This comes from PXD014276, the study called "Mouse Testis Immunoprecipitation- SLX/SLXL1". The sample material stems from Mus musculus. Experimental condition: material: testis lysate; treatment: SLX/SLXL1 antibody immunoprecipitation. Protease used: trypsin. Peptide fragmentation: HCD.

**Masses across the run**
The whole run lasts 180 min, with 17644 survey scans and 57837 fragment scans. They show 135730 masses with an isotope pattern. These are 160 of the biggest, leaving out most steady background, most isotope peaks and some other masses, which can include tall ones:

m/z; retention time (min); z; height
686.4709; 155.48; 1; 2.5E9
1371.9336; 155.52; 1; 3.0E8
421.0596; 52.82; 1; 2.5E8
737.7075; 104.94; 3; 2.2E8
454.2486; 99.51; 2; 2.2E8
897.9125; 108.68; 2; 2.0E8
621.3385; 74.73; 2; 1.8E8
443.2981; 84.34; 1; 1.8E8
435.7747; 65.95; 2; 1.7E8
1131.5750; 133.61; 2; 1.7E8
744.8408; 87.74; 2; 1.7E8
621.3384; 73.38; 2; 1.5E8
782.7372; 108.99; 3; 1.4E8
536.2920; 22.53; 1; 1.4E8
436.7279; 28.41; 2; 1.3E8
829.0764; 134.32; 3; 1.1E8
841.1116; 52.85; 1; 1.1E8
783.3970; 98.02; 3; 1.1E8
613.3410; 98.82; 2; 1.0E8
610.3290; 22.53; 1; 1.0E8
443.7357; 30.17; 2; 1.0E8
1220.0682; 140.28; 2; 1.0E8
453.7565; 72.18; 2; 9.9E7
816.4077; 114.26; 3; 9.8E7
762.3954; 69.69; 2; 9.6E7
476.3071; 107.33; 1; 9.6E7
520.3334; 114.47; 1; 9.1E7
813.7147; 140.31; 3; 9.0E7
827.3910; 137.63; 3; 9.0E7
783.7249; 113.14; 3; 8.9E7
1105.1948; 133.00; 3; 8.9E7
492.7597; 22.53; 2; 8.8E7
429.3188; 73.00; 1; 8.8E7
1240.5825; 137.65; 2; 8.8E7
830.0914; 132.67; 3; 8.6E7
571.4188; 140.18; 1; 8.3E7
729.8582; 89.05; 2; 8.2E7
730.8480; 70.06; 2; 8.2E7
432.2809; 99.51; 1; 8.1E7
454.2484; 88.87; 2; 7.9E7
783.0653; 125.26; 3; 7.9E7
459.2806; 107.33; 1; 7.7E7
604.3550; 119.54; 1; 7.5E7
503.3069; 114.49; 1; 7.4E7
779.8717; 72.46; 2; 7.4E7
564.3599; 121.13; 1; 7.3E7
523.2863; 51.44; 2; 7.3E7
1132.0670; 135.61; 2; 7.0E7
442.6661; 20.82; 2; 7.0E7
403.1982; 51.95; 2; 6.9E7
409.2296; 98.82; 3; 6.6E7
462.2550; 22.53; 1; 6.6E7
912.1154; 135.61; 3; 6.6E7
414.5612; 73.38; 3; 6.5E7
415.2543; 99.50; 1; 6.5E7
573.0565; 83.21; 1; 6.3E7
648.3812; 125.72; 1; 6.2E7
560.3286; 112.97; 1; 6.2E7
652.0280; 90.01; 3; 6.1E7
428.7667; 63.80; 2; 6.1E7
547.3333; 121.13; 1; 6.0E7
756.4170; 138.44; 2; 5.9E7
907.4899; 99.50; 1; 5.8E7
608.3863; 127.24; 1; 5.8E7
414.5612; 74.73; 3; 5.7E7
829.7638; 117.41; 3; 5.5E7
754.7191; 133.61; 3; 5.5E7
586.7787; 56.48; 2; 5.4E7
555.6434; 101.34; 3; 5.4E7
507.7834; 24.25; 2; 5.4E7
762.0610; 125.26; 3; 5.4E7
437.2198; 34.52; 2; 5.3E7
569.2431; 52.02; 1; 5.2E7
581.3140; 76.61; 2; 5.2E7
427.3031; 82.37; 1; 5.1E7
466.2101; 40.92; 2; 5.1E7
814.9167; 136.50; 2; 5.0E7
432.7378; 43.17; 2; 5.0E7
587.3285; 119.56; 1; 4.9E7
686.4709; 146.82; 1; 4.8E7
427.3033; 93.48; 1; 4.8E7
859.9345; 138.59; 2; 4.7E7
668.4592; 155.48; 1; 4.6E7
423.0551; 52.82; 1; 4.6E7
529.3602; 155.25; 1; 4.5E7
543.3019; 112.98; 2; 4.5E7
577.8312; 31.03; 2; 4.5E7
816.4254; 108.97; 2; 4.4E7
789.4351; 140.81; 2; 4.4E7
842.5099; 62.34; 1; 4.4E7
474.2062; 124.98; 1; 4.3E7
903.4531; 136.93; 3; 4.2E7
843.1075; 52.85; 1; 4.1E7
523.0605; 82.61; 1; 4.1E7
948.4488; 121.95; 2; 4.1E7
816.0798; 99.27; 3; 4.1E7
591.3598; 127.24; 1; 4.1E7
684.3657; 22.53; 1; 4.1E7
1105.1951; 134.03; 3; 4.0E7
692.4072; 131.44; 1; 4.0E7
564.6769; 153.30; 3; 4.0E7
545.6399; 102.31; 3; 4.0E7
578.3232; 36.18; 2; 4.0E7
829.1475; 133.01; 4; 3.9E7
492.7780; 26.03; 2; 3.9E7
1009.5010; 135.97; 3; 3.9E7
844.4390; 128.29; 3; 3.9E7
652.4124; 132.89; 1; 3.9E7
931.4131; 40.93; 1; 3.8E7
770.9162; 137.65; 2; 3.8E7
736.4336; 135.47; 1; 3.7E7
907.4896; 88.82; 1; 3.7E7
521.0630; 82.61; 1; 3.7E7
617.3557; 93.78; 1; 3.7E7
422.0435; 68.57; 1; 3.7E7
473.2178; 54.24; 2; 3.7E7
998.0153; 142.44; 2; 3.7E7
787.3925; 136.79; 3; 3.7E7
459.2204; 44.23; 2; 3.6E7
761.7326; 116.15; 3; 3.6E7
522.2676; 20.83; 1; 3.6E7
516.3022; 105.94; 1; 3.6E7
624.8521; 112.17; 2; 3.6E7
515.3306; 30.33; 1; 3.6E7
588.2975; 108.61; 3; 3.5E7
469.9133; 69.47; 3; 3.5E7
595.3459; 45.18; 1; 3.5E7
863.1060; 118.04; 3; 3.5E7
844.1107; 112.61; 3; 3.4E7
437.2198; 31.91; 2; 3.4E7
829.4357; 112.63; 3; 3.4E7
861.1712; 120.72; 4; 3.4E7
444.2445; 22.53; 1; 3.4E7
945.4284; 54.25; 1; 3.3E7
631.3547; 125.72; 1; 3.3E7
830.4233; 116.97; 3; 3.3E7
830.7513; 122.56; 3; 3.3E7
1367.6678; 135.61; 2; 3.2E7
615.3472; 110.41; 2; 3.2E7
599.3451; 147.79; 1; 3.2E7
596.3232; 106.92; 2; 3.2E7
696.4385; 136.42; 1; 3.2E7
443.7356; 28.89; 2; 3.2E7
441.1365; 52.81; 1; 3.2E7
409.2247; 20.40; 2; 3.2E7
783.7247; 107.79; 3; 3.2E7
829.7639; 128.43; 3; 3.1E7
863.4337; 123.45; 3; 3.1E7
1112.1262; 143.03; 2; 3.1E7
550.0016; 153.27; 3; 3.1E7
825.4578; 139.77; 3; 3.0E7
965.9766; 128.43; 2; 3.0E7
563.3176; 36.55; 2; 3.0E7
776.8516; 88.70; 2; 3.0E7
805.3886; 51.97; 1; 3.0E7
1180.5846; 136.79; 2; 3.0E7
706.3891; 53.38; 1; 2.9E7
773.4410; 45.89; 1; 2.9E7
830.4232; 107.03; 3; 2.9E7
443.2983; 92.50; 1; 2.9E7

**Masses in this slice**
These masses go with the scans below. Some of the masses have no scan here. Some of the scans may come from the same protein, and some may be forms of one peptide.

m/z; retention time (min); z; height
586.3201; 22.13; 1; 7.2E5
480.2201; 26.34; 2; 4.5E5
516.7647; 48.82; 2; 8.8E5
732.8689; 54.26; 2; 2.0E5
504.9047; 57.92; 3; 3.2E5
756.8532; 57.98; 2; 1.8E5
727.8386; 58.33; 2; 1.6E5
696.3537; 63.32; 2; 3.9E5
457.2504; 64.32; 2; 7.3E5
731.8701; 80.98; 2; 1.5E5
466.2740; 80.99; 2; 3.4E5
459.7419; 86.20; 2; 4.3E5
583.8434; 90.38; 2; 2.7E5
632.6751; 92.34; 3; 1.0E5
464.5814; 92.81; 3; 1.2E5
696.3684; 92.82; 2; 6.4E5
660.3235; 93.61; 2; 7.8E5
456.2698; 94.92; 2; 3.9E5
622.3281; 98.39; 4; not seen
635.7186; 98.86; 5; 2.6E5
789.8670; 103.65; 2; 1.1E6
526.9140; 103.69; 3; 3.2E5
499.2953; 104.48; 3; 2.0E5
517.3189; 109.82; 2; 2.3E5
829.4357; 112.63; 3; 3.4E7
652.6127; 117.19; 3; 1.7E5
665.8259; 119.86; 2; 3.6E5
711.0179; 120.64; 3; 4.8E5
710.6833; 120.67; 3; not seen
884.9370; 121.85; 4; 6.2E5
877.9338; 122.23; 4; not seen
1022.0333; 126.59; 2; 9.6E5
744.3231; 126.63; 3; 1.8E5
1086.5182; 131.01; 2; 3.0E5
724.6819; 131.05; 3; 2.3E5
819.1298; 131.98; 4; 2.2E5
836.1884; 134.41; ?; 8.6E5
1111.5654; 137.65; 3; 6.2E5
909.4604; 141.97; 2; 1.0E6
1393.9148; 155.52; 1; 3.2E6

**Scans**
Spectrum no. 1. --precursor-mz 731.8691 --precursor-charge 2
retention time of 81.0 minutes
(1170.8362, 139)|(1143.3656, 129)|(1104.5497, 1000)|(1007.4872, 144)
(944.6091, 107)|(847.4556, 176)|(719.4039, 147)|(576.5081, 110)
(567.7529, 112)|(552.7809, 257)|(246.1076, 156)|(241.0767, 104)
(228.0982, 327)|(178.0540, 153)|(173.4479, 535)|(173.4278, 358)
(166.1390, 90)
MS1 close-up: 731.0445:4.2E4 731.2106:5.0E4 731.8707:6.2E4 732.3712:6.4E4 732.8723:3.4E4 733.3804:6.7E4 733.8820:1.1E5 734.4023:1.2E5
Rank 1: SSALPC(cam)QVLSASSR
Chance of being right: 90%
Identified fragments: [(228.10, "b3-H2O"), (246.11, "b3"), (552.78, "y10(2+)"), (719.40, "y7"), (847.46, "y8"), (1007.49, "y9"), (1104.55, "y10")]

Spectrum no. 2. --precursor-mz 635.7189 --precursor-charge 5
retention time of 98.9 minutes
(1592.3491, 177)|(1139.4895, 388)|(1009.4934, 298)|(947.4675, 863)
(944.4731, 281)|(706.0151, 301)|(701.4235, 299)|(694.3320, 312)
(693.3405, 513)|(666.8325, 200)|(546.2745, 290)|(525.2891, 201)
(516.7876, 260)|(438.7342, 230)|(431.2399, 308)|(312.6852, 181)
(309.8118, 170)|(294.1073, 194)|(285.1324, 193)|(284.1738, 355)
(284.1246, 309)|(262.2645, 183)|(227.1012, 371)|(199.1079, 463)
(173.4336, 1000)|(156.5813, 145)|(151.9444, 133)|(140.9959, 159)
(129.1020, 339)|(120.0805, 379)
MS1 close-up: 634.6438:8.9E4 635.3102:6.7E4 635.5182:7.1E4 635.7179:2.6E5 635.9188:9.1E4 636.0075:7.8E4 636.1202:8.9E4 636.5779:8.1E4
Rank 1: LKTEGSTTEIPEGLQLHTVGC(cam)GTAFDFHK picked at isotope +1
Chance of being right: 90%
Identified fragments: [(120.08, "imm. F"), (129.10, "y1-H2O"), (284.12, "int(PEG)"), (284.17, "y2"), (431.24, "y3"), (546.27, "y4"), (693.34, "y5"), (944.47, "y17(2+)"), (947.47, "b9"), (1139.49, "y10")]

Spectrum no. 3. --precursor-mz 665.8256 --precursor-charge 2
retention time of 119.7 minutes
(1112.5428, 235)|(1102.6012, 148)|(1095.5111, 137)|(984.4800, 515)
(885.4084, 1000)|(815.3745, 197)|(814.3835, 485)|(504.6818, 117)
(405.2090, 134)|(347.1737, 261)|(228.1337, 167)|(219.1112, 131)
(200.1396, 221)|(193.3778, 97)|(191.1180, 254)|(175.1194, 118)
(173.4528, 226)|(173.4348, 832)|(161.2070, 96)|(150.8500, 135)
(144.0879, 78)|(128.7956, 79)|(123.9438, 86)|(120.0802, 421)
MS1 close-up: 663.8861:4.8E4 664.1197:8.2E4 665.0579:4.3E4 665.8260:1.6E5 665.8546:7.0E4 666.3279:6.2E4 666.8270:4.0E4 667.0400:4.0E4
Rank 1: AFQVAFFDETR
Chance of being right: 99%
Identified fragments: [(120.08, "imm. F"), (175.12, "y1"), (191.12, "a2"), (200.14, "int(QV-CO)"), (219.11, "b2"), (228.13, "int(QV)"), (347.17, "b3"), (405.21, "y3"), (814.38, "y6"), (885.41, "y7"), (984.48, "y8"), (1095.51, "y9-NH3"), (1112.54, "y9")]

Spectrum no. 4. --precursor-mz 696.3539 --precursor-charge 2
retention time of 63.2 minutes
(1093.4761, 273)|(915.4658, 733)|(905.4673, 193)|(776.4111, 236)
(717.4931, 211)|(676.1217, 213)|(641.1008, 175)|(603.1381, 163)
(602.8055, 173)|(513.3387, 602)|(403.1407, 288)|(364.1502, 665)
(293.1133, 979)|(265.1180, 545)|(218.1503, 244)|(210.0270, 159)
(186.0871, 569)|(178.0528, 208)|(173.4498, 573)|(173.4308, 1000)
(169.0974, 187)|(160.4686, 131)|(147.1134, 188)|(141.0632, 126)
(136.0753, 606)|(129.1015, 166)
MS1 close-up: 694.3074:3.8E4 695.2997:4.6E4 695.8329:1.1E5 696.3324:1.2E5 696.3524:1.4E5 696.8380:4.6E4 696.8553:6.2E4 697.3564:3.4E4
Rank 1: YEAIC(cam)NQPVVAK
Chance of being right: 99%
Identified fragments: [(129.10, "y1-H2O"), (136.08, "imm. Y"), (147.11, "y1"), (218.15, "y2"), (265.12, "a2"), (293.11, "b2"), (364.15, "b3"), (403.14, "int(C(cam)NQ)"), (513.34, "y5"), (915.47, "y8")]

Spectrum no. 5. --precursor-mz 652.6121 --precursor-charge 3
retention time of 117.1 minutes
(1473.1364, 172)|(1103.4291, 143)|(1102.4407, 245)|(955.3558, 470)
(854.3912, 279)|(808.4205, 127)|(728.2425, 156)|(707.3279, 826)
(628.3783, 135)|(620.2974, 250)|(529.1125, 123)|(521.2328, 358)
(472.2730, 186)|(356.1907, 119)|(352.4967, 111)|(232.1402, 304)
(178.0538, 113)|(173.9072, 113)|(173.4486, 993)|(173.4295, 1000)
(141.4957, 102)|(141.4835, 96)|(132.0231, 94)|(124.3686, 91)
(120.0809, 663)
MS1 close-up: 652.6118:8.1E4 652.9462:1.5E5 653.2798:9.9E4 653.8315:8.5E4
Rank 1: DDMDHNLNFFSVSSDGR
Chance of being right: 90%
Identified fragments: [(120.08, "imm. F"), (232.14, "y2"), (521.23, "y5"), (620.30, "y6"), (707.33, "y7"), (728.24, "b6"), (854.39, "y8"), (955.36, "b8"), (1102.44, "b9")]

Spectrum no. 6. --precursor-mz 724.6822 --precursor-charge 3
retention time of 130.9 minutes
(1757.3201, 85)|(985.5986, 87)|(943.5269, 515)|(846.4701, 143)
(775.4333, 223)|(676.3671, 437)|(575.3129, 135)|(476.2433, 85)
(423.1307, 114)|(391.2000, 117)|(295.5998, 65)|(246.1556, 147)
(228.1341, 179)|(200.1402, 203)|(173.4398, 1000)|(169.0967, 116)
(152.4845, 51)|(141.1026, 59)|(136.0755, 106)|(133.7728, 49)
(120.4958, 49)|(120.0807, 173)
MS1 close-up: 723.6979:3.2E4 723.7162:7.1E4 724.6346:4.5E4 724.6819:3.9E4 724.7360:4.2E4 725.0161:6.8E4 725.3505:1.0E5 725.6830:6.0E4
Rank 1: NLYTSDLC(cam)FDPAVTVTEAR
Chance of being right: 99%
Identified fragments: [(120.08, "imm. F"), (136.08, "imm. Y"), (141.10, "int(PA-CO)"), (169.10, "int(PA)"), (200.14, "a2"), (228.13, "b2"), (246.16, "y2"), (391.20, "b3"), (476.24, "y4"), (575.31, "y5"), (676.37, "y6"), (775.43, "y7"), (846.47, "y8"), (943.53, "y9")]

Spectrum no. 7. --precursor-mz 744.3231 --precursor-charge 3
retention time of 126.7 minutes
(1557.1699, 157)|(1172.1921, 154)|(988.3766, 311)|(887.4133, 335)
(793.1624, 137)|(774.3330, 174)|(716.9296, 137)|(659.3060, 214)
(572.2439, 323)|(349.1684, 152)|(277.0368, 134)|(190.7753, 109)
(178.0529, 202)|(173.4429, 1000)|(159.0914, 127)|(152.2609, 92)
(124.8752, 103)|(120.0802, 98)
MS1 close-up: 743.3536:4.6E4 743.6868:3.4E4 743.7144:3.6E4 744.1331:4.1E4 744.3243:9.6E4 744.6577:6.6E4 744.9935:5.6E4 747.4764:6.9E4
Rank 1: GRADGDWDDQEVLDYFSDK
Chance of being right: 90%
Identified fragments: [(120.08, "imm. F"), (159.09, "imm. W"), (349.17, "y3"), (572.24, "b6"), (659.31, "y5"), (774.33, "y6"), (887.41, "y7"), (988.38, "b9")]

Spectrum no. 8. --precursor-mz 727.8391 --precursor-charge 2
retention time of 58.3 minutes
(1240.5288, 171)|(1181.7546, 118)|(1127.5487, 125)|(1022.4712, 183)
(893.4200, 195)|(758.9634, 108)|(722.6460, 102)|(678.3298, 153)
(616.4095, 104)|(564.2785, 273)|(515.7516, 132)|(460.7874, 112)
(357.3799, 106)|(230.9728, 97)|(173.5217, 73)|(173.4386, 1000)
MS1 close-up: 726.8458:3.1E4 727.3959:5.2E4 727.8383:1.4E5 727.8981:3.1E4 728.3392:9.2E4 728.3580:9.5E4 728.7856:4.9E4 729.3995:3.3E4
Rank 1: LTSMESQSDDITK
Chance of being right: 90%
Identified fragments: [(678.33, "y6"), (893.42, "y8"), (1022.47, "y9"), (1240.53, "y11")]

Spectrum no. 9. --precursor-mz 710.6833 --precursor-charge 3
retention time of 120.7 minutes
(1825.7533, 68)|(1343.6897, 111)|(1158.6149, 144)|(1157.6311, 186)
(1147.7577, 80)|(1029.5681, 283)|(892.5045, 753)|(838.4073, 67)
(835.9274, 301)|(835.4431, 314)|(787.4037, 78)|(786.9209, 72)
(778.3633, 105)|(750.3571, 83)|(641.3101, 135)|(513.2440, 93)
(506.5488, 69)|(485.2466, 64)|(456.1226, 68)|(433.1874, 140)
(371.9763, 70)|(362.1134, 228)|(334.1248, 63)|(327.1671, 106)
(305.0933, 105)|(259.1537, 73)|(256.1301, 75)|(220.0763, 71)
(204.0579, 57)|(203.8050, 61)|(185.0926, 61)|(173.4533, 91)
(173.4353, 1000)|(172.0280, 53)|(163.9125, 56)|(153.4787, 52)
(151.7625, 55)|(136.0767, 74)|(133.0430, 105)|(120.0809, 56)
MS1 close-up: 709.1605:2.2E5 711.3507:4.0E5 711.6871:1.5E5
Rank 1: C(cam)SGGVPSAAWQHPFLNVFR
Chance of being right: 90%
Identified fragments: [(120.08, "imm. F"), (133.04, "a1"), (220.08, "a2"), (256.13, "int(PSA)"), (305.09, "b3"), (327.17, "int(PSAA)"), (362.11, "b4"), (641.31, "int(PSAAWQ)"), (786.92, "y13(2+)"), (835.44, "y14(2+)"), (892.50, "y7"), (1029.57, "y8"), (1157.63, "y9"), (1343.69, "y10")]

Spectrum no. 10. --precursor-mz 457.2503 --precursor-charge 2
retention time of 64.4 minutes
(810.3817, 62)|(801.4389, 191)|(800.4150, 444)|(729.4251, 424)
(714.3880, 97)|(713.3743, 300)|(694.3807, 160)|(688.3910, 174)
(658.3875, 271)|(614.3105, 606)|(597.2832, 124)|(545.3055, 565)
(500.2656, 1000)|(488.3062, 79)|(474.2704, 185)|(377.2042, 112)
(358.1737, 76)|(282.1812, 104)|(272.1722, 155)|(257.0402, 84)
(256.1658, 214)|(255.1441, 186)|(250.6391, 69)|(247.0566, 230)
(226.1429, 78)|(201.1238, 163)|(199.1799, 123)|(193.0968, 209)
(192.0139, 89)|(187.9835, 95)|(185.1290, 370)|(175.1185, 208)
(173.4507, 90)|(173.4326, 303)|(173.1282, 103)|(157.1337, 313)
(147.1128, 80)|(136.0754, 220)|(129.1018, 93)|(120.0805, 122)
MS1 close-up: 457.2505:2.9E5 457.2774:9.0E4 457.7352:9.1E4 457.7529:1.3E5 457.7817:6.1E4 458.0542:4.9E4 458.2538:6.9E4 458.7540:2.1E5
Rank 1: LSVNPMPR
Chance of being right: 99%
Identified fragments: [(173.13, "a2"), (175.12, "y1"), (201.12, "b2"), (250.64, "y4(2+)"), (255.14, "y2-NH3"), (272.17, "y2"), (282.18, "b3-H2O"), (500.27, "y4"), (597.28, "y5-NH3"), (614.31, "y5"), (713.37, "y6"), (800.42, "y7")]
Apparently also in the isolation window: LAAIAVAER, 2+, precursor 457.28. Ions: b2 185.13, b3 256.17, y4 474.27, y5 545.31, y6 658.39, y7 729.43

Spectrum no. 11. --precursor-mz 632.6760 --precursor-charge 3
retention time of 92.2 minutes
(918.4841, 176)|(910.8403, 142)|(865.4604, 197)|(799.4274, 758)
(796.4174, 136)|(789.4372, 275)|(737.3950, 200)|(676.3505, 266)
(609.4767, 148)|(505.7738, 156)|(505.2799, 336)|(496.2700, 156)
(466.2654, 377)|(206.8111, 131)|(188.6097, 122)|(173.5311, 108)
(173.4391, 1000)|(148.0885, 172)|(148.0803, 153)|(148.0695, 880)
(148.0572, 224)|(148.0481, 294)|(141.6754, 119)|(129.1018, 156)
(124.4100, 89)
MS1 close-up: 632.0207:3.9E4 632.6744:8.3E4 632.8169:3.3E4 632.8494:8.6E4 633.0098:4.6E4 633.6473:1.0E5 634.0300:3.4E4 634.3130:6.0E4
Rank 1: ATVRPPDQLELTDAELK
Chance of being right: 90%
Identified fragments: [(129.10, "y1-H2O"), (676.35, "y6"), (737.40, "b7"), (789.44, "y7"), (865.46, "b8"), (918.48, "y8")]

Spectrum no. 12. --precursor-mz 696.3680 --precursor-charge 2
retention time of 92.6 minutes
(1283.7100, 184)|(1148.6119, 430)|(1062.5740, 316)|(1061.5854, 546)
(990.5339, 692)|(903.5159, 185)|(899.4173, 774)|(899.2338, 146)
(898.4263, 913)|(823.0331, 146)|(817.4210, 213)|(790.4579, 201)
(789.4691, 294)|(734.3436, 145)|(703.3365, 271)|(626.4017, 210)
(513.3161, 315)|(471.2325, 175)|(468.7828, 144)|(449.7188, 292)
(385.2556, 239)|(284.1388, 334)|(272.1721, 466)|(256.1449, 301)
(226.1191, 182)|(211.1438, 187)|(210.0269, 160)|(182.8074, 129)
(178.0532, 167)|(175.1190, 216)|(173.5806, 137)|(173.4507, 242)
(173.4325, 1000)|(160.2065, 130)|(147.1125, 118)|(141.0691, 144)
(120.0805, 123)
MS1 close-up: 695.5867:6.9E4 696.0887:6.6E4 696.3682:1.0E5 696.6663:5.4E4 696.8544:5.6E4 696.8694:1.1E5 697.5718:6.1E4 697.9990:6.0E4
Rank 1: GSVSASNYIQLPR
Chance of being right: 99%
Identified fragments: [(175.12, "y1"), (226.12, "b3-H2O"), (272.17, "y2"), (385.26, "y3"), (513.32, "y4"), (626.40, "y5"), (789.47, "y6"), (903.52, "y7"), (990.53, "y8"), (1061.59, "y9"), (1148.61, "y10")]

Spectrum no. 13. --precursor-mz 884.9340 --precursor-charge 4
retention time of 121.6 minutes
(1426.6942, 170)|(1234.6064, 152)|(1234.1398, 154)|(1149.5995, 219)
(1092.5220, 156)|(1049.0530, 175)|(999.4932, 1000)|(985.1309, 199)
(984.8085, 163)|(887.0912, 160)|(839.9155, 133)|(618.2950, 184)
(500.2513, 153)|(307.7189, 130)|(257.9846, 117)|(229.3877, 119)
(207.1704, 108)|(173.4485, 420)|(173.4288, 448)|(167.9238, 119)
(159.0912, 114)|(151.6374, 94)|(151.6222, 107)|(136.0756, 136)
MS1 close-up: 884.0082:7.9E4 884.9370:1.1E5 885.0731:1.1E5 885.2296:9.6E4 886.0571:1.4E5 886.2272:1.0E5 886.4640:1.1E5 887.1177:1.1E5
Rank 1: SSTGAVTTSNYANWVQ(deam)EKPDHLFTGLIGGTNNR
Chance of being right: 45%
Lower-ranked matches: SSTGAVTTSNYAN(deam)WVQEKPDHLFTGLIGGTNNR [5%]; something else [50%]
The fragments leave the site open.
Identified fragments, taking the likeliest candidate: [(136.08, "imm. Y"), (159.09, "imm. W"), (618.30, "y6"), (999.49, "y18(2+)"), (1049.05, "y19(2+)"), (1149.60, "y11"), (1234.61, "y22(2+)")]

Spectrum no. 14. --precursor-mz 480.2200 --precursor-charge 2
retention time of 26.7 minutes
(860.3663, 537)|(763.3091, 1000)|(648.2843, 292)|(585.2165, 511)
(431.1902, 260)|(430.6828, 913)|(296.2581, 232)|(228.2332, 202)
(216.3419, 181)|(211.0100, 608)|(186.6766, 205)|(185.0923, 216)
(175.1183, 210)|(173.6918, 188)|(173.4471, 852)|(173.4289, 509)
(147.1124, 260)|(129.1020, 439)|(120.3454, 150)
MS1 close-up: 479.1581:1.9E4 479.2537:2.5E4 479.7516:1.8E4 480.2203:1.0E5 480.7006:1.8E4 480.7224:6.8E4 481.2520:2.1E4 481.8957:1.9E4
Rank 1: VPDEQDEK
Chance of being right: 90%
Identified fragments: [(129.10, "y1-H2O"), (147.11, "y1"), (430.68, "y7(2+)"), (585.22, "int(PDEQD)"), (648.28, "y5"), (763.31, "y6"), (860.37, "y7")]

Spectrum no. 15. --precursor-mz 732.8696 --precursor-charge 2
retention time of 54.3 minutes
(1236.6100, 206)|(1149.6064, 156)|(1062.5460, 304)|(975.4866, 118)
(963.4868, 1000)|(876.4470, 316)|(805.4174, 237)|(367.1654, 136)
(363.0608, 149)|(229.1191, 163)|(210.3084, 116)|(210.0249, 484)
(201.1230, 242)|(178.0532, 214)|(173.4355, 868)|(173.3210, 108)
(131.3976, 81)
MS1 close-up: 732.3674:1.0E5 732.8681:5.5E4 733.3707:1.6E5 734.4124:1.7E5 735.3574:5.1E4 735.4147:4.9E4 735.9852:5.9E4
Rank 1: EVSSVSASSIQSQR
Chance of being right: 90%
Identified fragments: [(201.12, "a2"), (229.12, "b2"), (805.42, "y7"), (876.45, "y8"), (963.49, "y9"), (1062.55, "y10"), (1149.61, "y11"), (1236.61, "y12")]

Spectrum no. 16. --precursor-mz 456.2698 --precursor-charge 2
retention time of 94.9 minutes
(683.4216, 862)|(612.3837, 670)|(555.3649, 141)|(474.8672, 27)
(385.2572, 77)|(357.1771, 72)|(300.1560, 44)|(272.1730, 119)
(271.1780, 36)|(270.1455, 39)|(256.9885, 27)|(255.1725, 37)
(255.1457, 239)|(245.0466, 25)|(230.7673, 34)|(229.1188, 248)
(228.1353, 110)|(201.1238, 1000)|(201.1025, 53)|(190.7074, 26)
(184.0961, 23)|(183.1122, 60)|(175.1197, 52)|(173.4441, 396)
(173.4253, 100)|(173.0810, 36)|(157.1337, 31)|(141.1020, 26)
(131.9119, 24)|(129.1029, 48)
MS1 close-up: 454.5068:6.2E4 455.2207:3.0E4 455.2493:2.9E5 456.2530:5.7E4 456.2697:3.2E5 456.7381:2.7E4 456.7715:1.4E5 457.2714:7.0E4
Rank 1: DLAGVALPR
Chance of being right: 99%
Identified fragments: [(175.12, "y1"), (201.12, "a2"), (228.14, "int(AGV)"), (229.12, "b2"), (255.15, "y2-NH3"), (272.17, "y2"), (300.16, "b3"), (357.18, "b4"), (385.26, "y3"), (555.36, "y5"), (612.38, "y6"), (683.42, "y7")]

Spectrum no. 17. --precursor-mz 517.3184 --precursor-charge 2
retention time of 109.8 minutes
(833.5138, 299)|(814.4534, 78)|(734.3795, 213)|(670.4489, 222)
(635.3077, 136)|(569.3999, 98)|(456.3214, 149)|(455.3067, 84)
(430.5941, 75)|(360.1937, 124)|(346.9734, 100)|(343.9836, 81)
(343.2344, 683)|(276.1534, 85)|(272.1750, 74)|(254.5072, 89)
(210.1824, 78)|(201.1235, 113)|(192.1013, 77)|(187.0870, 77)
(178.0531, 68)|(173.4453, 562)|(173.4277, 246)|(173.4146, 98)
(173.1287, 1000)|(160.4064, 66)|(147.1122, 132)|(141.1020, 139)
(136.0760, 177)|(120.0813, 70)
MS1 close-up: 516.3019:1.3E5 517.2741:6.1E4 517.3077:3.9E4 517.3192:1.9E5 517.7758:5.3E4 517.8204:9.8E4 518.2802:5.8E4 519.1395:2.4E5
Rank 1: LSLTYLPVK
Chance of being right: 65%
Lower-ranked matches: something else [35%]
Identified fragments: [(136.08, "imm. Y"), (147.11, "y1"), (173.13, "a2"), (201.12, "b2"), (343.23, "y3"), (456.32, "y4"), (833.51, "y7")]

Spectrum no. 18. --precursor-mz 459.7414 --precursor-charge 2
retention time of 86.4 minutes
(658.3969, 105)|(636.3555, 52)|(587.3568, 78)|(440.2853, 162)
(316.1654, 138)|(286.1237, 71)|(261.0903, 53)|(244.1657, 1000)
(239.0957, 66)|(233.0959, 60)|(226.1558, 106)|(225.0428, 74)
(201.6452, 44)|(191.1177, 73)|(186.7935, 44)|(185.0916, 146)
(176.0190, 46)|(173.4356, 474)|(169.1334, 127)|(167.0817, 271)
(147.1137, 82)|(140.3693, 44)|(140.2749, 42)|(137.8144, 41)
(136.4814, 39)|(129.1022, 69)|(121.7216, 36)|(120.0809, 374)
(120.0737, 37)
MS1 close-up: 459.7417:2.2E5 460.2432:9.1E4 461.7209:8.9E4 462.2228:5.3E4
Rank 1: EMAFPVPK
Chance of being right: 99%
Identified fragments: [(120.08, "imm. F"), (129.10, "y1-H2O"), (147.11, "y1"), (226.16, "y2-H2O"), (233.10, "a2"), (244.17, "y2"), (261.09, "b2"), (316.17, "int(AFP)"), (440.29, "y4"), (587.36, "y5"), (658.40, "y6")]

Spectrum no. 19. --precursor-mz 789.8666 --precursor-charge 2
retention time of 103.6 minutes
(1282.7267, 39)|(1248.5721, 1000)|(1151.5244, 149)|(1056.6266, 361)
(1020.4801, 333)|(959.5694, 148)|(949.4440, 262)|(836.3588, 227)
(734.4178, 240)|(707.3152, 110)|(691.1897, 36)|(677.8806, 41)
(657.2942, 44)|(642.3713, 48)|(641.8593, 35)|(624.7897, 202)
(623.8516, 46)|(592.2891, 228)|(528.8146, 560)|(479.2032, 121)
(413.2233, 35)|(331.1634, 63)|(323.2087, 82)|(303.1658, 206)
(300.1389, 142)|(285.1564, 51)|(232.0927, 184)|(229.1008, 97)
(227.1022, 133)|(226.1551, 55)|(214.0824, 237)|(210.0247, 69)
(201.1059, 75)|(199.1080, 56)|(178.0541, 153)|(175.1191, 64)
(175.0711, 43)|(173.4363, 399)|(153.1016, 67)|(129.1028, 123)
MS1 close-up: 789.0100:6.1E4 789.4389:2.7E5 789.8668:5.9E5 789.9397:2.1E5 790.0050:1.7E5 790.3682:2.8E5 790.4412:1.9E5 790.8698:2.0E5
Rank 1: SSGVPMALEDIGSC(cam)R
Chance of being right: 99%
Identified fragments: [(175.07, "b2"), (175.12, "y1"), (201.11, "int(PM-CO)"), (214.08, "b3-H2O"), (229.10, "int(PM)"), (232.09, "b3"), (300.14, "int(PMA)"), (303.17, "a4"), (331.16, "b4"), (413.22, "int(PMAL)"), (479.20, "y4"), (592.29, "y5"), (624.79, "y11(2+)"), (657.29, "int(PMALED)"), (707.32, "y6"), (836.36, "y7"), (949.44, "y8"), (1020.48, "y9"), (1151.52, "y10"), (1248.57, "y11")]

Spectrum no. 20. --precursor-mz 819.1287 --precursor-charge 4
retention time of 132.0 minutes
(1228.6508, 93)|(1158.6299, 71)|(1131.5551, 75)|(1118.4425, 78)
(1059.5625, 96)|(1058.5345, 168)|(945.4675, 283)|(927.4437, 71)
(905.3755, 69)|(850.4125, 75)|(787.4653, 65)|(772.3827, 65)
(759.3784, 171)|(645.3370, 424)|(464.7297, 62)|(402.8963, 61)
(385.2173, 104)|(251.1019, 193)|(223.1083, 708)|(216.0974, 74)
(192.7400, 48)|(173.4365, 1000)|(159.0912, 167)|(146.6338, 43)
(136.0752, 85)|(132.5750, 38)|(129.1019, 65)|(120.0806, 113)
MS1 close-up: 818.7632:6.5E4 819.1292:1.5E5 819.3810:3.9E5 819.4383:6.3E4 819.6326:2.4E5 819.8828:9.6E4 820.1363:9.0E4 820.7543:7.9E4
Rank 1: SYSSQFLDTYDAHNMAVDAVLWNPYHTK
Chance of being right: 90%
Identified fragments: [(120.08, "imm. F"), (129.10, "y1-H2O"), (136.08, "imm. Y"), (159.09, "imm. W"), (216.10, "int(SQ)"), (223.11, "a2"), (251.10, "b2"), (385.22, "y3"), (645.34, "y5"), (759.38, "y6"), (927.44, "y7-H2O"), (945.47, "y7"), (1058.53, "y8"), (1228.65, "y10")]

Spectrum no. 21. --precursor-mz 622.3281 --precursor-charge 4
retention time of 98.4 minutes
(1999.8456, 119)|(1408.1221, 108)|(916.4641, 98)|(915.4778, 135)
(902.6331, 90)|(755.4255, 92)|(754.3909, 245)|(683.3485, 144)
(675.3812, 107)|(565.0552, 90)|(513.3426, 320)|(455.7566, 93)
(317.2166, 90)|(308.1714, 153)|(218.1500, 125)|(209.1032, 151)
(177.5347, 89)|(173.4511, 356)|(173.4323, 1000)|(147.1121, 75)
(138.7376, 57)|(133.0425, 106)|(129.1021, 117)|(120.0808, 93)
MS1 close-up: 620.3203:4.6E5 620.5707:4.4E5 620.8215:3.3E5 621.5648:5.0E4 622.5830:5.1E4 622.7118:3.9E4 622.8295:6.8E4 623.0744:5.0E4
Relative to scan 4, the neutral mass is about 1094.59 Da heavier. Recurring here: that scan's y1, y2, y5 and y8.
Rank 1: AHVFDLAVNKYEAIC(cam)NQPVVAK
Chance of being right: 90%
Identified fragments: [(120.08, "imm. F"), (129.10, "y1-H2O"), (133.04, "imm. C(cam)"), (147.11, "y1"), (209.10, "b2"), (218.15, "y2"), (308.17, "b3"), (317.22, "y3"), (513.34, "y5"), (683.35, "b6"), (754.39, "b7"), (915.48, "y8")]

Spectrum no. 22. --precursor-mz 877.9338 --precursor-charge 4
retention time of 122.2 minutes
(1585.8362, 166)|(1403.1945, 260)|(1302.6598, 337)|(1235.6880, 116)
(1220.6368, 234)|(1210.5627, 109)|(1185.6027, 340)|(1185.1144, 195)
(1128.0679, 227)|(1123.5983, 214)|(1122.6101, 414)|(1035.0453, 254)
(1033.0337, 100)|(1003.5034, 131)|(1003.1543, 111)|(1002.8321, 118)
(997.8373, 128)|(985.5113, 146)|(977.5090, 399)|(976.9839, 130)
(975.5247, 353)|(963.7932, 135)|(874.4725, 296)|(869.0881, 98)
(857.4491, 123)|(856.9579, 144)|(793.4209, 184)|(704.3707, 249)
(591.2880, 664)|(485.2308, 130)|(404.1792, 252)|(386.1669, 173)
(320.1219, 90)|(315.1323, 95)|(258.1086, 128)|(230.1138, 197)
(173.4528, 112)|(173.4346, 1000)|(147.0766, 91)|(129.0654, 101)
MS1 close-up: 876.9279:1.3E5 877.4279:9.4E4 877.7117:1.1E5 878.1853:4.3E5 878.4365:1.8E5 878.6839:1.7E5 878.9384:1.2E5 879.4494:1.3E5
Rank 1: SSTGAVTTSNYANWVQEKPDHLFTGLIGGTSNR
Chance of being right: 90%
Identified fragments: [(129.07, "int(GA)"), (147.08, "a2"), (230.11, "int(TGA)"), (258.11, "b3-H2O"), (315.13, "b4-H2O"), (386.17, "b5-H2O"), (404.18, "b5"), (485.23, "b6-H2O"), (591.29, "y6"), (704.37, "y7"), (856.96, "y16(2+)"), (857.45, "y9-NH3"), (874.47, "y9"), (975.52, "y10"), (976.98, "y18-NH3(2+)"), (985.51, "y18(2+)"), (1002.83, "y27(3+)"), (1035.05, "y19(2+)"), (1122.61, "y11"), (1128.07, "y20(2+)"), (1185.11, "y21(2+)"), (1220.64, "y22(2+)"), (1235.69, "y12"), (1403.19, "b26(2+)")]

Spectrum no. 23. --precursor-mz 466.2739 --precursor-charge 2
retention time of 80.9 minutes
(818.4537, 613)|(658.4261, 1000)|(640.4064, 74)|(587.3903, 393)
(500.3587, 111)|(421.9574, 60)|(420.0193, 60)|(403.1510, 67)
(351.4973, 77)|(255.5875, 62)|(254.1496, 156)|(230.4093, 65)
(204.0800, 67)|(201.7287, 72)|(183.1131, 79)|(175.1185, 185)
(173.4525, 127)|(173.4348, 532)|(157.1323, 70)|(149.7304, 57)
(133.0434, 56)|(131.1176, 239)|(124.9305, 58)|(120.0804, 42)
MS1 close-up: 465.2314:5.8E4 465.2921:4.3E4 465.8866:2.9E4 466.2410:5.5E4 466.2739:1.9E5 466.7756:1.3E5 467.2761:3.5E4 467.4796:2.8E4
Rank 1: LC(cam)ASLLVR
Chance of being right: 99%
Identified fragments: [(133.04, "imm. C(cam)"), (175.12, "y1"), (500.36, "y4"), (587.39, "y5"), (640.41, "y6-H2O"), (658.43, "y6"), (818.45, "y7")]

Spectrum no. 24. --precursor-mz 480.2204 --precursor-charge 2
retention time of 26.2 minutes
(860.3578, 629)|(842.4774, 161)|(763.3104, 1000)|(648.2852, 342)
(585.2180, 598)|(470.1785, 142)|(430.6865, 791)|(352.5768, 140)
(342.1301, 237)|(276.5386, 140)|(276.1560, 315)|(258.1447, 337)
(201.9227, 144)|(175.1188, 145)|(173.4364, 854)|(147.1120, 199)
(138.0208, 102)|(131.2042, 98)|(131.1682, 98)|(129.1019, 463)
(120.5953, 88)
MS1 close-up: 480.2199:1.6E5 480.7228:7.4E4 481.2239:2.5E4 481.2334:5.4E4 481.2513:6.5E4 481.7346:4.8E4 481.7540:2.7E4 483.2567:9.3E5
The same precursor as scan 14. Recurring here: that scan's y1, y5, y6, y7 and y7(2+).
Rank 1: VPDEQDEK
Chance of being right: 95%
Identified fragments: [(129.10, "y1-H2O"), (147.11, "y1"), (258.14, "y2-H2O"), (276.16, "y2"), (342.13, "int(PDE)"), (430.69, "y7(2+)"), (585.22, "int(PDEQD)"), (648.29, "y5"), (763.31, "y6"), (860.36, "y7")]

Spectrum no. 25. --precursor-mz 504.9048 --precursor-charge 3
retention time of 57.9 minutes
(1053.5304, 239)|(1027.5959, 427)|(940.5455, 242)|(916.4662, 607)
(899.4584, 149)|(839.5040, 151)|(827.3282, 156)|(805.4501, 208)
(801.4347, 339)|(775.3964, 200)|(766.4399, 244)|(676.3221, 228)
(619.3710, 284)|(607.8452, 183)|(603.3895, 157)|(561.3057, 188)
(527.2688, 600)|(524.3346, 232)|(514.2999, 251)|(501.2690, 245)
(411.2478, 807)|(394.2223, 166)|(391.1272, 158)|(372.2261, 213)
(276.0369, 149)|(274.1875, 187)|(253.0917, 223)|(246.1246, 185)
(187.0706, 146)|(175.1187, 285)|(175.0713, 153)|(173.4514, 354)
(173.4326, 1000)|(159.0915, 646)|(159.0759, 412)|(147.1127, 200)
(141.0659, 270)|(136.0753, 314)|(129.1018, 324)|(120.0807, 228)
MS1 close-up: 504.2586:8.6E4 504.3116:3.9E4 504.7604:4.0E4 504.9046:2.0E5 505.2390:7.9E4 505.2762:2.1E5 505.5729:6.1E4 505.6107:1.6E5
Rank 1: GESWHDNYIHVR
Chance of being right: 99%
Identified fragments: [(136.08, "imm. Y"), (159.08, "a2"), (159.09, "imm. W"), (175.12, "y1"), (187.07, "b2"), (253.09, "int(HD)"), (274.19, "y2"), (394.22, "y3-NH3"), (411.25, "y3"), (524.33, "y4"), (527.27, "y8(2+)"), (801.43, "y6"), (916.47, "y7"), (1053.53, "y8")]

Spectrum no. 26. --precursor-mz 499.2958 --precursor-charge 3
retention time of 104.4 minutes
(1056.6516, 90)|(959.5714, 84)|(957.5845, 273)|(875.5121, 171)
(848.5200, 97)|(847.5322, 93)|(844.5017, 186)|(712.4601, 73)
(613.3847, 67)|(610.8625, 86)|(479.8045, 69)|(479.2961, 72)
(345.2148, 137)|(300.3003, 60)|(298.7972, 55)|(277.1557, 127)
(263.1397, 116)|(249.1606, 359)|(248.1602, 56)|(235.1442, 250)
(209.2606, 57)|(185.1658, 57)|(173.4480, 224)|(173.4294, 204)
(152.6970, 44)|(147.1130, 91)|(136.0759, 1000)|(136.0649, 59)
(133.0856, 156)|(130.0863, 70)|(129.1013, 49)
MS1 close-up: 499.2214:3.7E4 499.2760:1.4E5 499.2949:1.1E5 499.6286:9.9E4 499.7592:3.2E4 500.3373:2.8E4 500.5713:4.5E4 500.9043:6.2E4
Rank 1: YLYVLFRPVPTK
Chance of being right: 99%
Identified fragments: [(129.10, "y1-H2O"), (130.09, "y1-NH3"), (136.08, "imm. Y"), (147.11, "y1"), (235.14, "int(YV-CO)"), (248.16, "y2"), (249.16, "a2"), (263.14, "int(YV)"), (277.16, "b2"), (345.21, "y3"), (479.30, "y8(2+)"), (844.50, "y7"), (957.58, "y8"), (1056.65, "y9")]

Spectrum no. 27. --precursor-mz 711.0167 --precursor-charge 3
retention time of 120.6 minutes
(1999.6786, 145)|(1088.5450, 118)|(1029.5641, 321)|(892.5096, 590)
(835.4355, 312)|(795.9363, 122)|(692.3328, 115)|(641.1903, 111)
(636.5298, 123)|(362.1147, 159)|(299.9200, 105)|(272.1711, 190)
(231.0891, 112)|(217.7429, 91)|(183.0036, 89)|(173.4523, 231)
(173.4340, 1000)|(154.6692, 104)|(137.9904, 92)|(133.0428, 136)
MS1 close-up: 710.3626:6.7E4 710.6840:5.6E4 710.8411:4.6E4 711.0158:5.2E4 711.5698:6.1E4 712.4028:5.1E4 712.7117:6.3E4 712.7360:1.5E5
Rank 1: C(cam)SGGVPSAAWQHPFLNVFR picked at isotope +1
Chance of being right: 60%
Lower-ranked matches: something else [40%]
Identified fragments: [(133.04, "a1"), (362.11, "b4"), (835.44, "y14(2+)"), (892.51, "y7"), (1029.56, "y8")]

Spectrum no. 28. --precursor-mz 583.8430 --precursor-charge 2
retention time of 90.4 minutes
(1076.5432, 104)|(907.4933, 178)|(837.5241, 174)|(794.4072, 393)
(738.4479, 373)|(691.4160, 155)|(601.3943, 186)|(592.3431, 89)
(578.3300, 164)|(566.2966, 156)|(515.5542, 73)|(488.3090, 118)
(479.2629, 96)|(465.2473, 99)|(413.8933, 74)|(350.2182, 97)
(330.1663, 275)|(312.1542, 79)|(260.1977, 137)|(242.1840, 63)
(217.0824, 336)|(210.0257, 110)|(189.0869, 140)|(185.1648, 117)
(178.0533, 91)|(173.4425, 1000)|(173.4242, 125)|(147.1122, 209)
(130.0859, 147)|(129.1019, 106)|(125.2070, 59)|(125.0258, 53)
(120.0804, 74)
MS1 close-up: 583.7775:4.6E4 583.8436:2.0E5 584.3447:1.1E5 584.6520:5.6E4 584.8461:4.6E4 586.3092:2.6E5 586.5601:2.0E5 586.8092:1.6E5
Rank 1: SELVHIDIIK
Chance of being right: 99%
Identified fragments: [(129.10, "y1-H2O"), (130.09, "y1-NH3"), (147.11, "y1"), (189.09, "a2"), (217.08, "b2"), (260.20, "y2"), (312.15, "b3-H2O"), (330.17, "b3"), (350.22, "int(LVH)"), (465.25, "int(VHID)"), (479.26, "int(ELVH)"), (488.31, "y4"), (566.30, "b5"), (601.39, "y5"), (738.45, "y6"), (794.41, "b7"), (837.52, "y7"), (907.49, "b8")]

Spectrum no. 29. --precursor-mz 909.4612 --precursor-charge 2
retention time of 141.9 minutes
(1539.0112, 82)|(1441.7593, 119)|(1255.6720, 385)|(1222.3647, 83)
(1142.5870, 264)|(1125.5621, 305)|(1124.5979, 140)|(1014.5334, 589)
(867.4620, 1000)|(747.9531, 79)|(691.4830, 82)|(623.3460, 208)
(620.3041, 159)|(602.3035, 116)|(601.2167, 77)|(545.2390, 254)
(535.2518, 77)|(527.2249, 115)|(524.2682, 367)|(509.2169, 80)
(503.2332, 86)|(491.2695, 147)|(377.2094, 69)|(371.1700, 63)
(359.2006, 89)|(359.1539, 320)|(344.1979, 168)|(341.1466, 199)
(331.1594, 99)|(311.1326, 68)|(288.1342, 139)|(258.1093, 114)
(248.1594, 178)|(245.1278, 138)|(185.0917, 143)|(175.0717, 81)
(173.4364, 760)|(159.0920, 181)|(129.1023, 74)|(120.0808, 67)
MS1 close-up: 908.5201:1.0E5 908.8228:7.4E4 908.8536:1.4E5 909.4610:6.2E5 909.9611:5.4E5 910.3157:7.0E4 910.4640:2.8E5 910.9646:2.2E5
Rank 1: SSTTWLQFPFVFETK
Chance of being right: 99%
Identified fragments: [(120.08, "imm. F"), (129.10, "y1-H2O"), (159.09, "imm. W"), (175.07, "b2"), (245.13, "int(FP)"), (248.16, "y2"), (258.11, "b3-H2O"), (288.13, "int(TW)"), (344.20, "int(PFV)"), (359.15, "b4-H2O"), (377.21, "y3"), (491.27, "int(FPFV)"), (524.27, "y4"), (545.24, "b5-H2O"), (620.30, "int(PFVFE)"), (623.35, "y5"), (867.46, "y7"), (1014.53, "y8"), (1124.60, "y9-H2O"), (1125.56, "y9-NH3"), (1142.59, "y9"), (1255.67, "y10"), (1441.76, "y11")]

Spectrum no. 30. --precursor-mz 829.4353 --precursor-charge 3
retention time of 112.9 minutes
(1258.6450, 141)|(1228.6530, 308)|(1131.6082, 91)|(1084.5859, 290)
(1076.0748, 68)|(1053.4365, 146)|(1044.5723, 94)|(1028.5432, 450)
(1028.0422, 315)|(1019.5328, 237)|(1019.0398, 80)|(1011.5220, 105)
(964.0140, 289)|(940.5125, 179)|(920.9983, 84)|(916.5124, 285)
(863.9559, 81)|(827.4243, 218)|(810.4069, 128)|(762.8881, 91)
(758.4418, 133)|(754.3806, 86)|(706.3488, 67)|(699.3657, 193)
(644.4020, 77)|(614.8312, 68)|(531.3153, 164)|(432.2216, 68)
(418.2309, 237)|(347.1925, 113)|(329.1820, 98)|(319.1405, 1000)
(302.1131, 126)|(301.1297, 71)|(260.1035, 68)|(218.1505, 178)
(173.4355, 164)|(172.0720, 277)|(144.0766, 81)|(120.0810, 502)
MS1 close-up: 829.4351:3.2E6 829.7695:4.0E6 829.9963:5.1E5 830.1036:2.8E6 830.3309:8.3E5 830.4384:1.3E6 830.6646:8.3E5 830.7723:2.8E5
Rank 1: AHVFDLAVNKYEAIC(cam)NQPVVAK
Chance of being right: 60%
Lower-ranked matches: something else [40%]
Identified fragments: [(120.08, "imm. F"), (218.15, "y2"), (418.23, "b8-H2O(2+)"), (614.83, "y11(2+)"), (754.38, "b7"), (1011.52, "y9-NH3"), (1028.54, "y9"), (1228.65, "y11"), (1258.65, "b11")]

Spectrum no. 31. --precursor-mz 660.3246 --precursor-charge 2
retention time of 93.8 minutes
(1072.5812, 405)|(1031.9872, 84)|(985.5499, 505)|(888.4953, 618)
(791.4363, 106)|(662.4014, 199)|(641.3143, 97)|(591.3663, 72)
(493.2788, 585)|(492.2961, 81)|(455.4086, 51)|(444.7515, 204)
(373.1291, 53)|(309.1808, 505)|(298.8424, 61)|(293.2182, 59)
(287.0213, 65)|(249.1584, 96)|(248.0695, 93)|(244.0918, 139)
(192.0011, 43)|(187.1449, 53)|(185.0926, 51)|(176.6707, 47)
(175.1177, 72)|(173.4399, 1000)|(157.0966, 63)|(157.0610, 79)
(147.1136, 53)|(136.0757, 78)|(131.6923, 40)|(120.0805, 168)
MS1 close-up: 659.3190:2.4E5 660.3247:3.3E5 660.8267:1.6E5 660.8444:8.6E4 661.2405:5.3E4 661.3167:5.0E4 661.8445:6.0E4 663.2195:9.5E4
Rank 1: SC(cam)SPPEAVFLGR
Chance of being right: 99%
Identified fragments: [(120.08, "imm. F"), (157.10, "int(SP-CO)"), (175.12, "y1"), (185.09, "int(SP)"), (248.07, "b2"), (444.75, "y8(2+)"), (492.30, "y4"), (493.28, "y9(2+)"), (591.37, "y5"), (662.40, "y6"), (791.44, "y7"), (888.50, "y8"), (985.55, "y9"), (1072.58, "y10")]

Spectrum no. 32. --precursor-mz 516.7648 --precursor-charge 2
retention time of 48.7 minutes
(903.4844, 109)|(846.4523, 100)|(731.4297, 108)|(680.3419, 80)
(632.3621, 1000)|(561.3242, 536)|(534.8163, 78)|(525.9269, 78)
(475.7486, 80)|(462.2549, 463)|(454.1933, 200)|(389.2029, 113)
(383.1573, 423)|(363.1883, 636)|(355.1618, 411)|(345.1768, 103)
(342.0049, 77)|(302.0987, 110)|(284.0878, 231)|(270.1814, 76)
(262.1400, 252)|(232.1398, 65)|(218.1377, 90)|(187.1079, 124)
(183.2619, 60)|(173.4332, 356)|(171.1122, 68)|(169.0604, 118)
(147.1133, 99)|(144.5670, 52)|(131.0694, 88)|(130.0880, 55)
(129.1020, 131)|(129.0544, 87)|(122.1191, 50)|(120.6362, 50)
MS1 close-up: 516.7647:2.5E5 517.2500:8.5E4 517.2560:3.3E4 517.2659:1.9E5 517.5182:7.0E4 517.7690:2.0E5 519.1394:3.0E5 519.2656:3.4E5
Rank 1: EGDVAVVTDK
Chance of being right: 99%
Identified fragments: [(129.10, "y1-H2O"), (130.09, "y1-NH3"), (147.11, "y1"), (169.06, "b2-H2O"), (171.11, "int(VA)"), (262.14, "y2"), (270.18, "int(VAV)"), (284.09, "b3-H2O"), (302.10, "b3"), (345.18, "y3-H2O"), (363.19, "y3"), (383.16, "b4-H2O"), (454.19, "b5-H2O"), (462.25, "y4"), (561.32, "y5"), (632.36, "y6"), (731.43, "y7"), (846.45, "y8"), (903.48, "y9")]

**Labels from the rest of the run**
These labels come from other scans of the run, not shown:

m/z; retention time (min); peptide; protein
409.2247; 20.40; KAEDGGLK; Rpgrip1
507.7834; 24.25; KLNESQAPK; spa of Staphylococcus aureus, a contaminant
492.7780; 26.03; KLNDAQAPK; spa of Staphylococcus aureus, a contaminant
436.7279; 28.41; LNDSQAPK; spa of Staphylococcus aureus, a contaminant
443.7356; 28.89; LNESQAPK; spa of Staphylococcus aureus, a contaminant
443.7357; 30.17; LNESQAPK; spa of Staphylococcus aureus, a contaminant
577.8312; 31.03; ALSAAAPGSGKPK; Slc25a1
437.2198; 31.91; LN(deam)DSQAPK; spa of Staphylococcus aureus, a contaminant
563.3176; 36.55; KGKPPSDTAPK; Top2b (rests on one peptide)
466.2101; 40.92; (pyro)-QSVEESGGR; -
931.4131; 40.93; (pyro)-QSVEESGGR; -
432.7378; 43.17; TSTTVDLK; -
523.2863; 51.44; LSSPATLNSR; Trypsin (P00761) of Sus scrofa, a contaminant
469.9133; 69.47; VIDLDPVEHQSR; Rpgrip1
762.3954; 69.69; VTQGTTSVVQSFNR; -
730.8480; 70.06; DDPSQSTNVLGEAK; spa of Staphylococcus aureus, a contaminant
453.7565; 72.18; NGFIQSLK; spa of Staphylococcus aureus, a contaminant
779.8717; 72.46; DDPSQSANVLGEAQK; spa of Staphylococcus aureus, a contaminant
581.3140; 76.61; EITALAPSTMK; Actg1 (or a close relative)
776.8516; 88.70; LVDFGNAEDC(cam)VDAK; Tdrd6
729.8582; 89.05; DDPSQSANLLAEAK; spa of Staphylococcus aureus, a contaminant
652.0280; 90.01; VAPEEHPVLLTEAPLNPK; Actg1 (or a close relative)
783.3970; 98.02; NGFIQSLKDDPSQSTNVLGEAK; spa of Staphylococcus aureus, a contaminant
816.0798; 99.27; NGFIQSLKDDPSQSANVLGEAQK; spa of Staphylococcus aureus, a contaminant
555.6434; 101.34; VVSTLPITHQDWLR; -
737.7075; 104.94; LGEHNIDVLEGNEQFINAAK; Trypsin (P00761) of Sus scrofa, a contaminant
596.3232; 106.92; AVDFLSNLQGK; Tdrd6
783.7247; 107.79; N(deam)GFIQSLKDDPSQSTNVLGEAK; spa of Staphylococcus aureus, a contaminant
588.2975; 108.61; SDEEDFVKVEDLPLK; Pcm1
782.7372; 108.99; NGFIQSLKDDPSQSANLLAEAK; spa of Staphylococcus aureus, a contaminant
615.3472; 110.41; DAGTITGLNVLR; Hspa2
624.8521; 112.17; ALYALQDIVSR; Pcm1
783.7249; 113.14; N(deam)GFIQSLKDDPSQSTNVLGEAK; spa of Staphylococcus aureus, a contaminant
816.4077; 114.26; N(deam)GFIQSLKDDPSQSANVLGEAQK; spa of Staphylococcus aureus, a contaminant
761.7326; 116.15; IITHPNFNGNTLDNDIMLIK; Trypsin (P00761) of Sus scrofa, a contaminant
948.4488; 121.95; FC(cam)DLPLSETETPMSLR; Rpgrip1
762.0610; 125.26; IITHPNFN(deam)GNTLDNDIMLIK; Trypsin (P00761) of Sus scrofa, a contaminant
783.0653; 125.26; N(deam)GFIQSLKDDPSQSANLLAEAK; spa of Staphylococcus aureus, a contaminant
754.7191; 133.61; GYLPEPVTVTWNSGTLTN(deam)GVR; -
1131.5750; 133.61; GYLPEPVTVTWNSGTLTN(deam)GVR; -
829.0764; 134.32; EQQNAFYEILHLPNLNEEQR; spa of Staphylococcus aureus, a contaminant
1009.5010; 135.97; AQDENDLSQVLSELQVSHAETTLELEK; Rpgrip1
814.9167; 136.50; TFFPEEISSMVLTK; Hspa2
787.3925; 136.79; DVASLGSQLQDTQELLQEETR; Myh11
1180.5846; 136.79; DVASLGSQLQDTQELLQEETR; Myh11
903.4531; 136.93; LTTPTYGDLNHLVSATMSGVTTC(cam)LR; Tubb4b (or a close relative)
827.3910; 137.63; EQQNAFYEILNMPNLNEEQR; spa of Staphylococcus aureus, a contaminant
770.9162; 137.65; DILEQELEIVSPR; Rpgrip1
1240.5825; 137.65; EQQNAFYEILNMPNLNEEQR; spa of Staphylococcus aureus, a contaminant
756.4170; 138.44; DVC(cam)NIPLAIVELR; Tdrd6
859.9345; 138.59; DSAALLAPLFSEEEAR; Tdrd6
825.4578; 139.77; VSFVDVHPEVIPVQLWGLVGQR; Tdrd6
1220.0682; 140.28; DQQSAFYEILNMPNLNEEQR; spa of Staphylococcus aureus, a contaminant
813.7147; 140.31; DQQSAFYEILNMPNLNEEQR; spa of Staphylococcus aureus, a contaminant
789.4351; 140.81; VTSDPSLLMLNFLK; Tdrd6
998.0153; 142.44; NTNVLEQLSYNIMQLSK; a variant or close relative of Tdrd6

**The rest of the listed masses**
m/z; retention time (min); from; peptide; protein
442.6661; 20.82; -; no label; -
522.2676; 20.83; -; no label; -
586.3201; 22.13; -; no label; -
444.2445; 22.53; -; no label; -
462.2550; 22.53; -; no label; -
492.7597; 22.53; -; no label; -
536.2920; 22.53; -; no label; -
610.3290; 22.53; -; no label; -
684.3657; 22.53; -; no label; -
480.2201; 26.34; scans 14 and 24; VPDEQDEK; Wdr90
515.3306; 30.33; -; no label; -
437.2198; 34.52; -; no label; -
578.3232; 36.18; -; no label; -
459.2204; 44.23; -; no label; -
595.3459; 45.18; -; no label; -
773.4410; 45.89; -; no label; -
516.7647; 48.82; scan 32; EGDVAVVTDK; Wdr90
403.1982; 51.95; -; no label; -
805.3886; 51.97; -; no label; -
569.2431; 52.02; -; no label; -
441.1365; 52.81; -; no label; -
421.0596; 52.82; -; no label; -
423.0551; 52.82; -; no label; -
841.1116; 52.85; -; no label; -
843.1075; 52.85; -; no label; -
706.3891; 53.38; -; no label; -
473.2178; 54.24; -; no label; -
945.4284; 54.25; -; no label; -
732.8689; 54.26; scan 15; EVSSVSASSIQSQR; Wdr90
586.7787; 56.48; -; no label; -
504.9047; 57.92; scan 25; GESWHDNYIHVR; Wdr90
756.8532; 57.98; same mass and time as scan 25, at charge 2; GESWHDNYIHVR; Wdr90
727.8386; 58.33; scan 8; LTSMESQSDDITK; Dnai1
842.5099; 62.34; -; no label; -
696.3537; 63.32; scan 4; YEAIC(cam)NQPVVAK; Dnai1
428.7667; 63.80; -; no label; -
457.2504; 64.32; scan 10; LSVNPMPR; Wdr90
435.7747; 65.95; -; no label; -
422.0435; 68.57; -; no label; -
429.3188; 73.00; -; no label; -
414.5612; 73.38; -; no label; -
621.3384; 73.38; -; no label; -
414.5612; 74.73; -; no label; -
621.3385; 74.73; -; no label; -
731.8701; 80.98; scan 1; SSALPC(cam)QVLSASSR; Wdr90
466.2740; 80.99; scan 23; LC(cam)ASLLVR; Wdr90
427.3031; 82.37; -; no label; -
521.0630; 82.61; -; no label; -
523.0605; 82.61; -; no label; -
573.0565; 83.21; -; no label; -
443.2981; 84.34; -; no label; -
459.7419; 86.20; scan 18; EMAFPVPK; Wdr90
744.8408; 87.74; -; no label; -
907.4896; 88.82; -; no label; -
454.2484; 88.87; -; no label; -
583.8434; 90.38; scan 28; SELVHIDIIK; Dnai1
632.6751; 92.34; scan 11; ATVRPPDQLELTDAELK; Dnai1
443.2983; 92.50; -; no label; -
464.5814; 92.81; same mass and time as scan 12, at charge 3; GSVSASNYIQLPR; Wdr90
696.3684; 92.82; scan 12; GSVSASNYIQLPR; Wdr90
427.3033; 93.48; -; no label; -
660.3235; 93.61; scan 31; SC(cam)SPPEAVFLGR; Wdr90
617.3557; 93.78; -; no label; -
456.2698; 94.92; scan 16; DLAGVALPR; Wdr90
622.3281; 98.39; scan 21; AHVFDLAVNKYEAIC(cam)NQPVVAK; Dnai1
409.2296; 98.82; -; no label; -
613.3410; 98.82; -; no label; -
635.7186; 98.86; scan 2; LKTEGSTTEIPEGLQLHTVGC(cam)GTAFDFHK picked at isotope +1; Dnai1
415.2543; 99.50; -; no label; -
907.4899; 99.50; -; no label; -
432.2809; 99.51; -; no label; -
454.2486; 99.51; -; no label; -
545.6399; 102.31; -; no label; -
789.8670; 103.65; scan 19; SSGVPMALEDIGSC(cam)R; Wdr90
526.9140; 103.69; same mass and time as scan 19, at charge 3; SSGVPMALEDIGSC(cam)R; Wdr90
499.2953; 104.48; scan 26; YLYVLFRPVPTK; Wdr90
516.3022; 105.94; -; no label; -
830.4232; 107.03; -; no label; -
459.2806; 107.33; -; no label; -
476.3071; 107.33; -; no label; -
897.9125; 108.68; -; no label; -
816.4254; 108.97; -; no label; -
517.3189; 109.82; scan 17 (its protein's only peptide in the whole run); LSLTYLPVK (uncertain); Lhcgr, if the peptide is right (rests on one peptide)
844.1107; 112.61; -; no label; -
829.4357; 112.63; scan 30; AHVFDLAVNKYEAIC(cam)NQPVVAK (uncertain); Dnai1, if the peptide is right
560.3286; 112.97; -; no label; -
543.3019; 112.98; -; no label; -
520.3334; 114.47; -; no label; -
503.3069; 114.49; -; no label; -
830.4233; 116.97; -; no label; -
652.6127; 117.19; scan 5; DDMDHNLNFFSVSSDGR; Dnai1
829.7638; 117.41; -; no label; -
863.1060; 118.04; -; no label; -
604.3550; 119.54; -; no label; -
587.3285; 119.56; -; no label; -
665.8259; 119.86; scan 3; AFQVAFFDETR; Wdr90
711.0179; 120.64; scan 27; C(cam)SGGVPSAAWQHPFLNVFR picked at isotope +1 (uncertain); Wdr90, if the peptide is right
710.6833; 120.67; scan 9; C(cam)SGGVPSAAWQHPFLNVFR; Wdr90
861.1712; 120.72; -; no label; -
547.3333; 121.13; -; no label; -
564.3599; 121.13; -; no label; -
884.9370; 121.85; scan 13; SSTGAVTTSNYANWVQ(deam)EKPDHLFTGLIGGTNNR (only a guess); Anti-human Langerin 2G3 lambda chain (G0YP42), if the peptide is right
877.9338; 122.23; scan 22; SSTGAVTTSNYANWVQEKPDHLFTGLIGGTSNR; a variant or close relative of Anti-human Langerin 2G3 lambda chain (G0YP42)
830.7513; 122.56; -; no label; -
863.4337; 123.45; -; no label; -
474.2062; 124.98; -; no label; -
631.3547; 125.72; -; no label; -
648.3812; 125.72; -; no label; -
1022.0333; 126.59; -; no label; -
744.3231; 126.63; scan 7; GRADGDWDDQEVLDYFSDK; Bclaf1
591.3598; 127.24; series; probably an ethoxylated polymer, in a series 44.026 Da apart in neutral mass; -
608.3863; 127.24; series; probably an ethoxylated polymer, in a series 44.026 Da apart in neutral mass; -
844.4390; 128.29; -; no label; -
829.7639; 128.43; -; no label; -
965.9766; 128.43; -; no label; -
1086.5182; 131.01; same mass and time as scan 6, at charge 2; NLYTSDLC(cam)FDPAVTVTEAR; Wdr90
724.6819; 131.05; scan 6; NLYTSDLC(cam)FDPAVTVTEAR; Wdr90
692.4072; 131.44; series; probably an ethoxylated polymer, in a series 44.026 Da apart in neutral mass; -
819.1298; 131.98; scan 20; SYSSQFLDTYDAHNMAVDAVLWNPYHTK; Dnai1
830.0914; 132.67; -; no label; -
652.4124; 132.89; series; probably an ethoxylated polymer, in a series 44.026 Da apart in neutral mass; -
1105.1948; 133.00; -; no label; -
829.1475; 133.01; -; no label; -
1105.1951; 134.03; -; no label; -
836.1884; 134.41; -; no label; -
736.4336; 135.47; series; probably an ethoxylated polymer, in a series 44.026 Da apart in neutral mass; -
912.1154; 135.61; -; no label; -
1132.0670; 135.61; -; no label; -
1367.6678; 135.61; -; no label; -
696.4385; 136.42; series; probably an ethoxylated polymer, in a series 44.026 Da apart in neutral mass; -
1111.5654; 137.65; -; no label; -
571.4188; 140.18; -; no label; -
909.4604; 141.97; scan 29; SSTTWLQFPFVFETK; Wdr90
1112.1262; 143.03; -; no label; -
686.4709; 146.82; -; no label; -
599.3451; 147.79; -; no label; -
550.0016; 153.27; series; probably an ethoxylated polymer, in a series 44.026 Da apart in neutral mass; -
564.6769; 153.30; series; probably an ethoxylated polymer, in a series 44.026 Da apart in neutral mass; -
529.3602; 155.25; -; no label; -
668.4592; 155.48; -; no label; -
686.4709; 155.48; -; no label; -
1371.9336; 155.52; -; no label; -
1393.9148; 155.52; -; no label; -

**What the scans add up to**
- Scans 1, 3, 6, 9, 10, 12, 14, 15, 16, 18, 19, 23, 24, 25, 26, 29, 31 and 32: 17 peptides of WD repeat-containing protein 90 (Wdr90, Q6ZPG2). These scans cover residues 54-72, 85-94, 105-117, 129-140, 169-183, 188-196, 226-252, 256-283, 291-310, 337-350, 362-375, 399-413 and 571-581 of its 1874 residues. Scan 27 may belong here too.
- Scans 2, 4, 5, 8, 11, 20, 21 and 28: 8 peptides of Dynein axonemal intermediate chain 1 (Dnai1, Q8C0M8). These scans cover residues 40-56, 267-279, 444-460, 469-507, 528-555 and 608-629 of its 701 residues. Scan 30 may belong here too.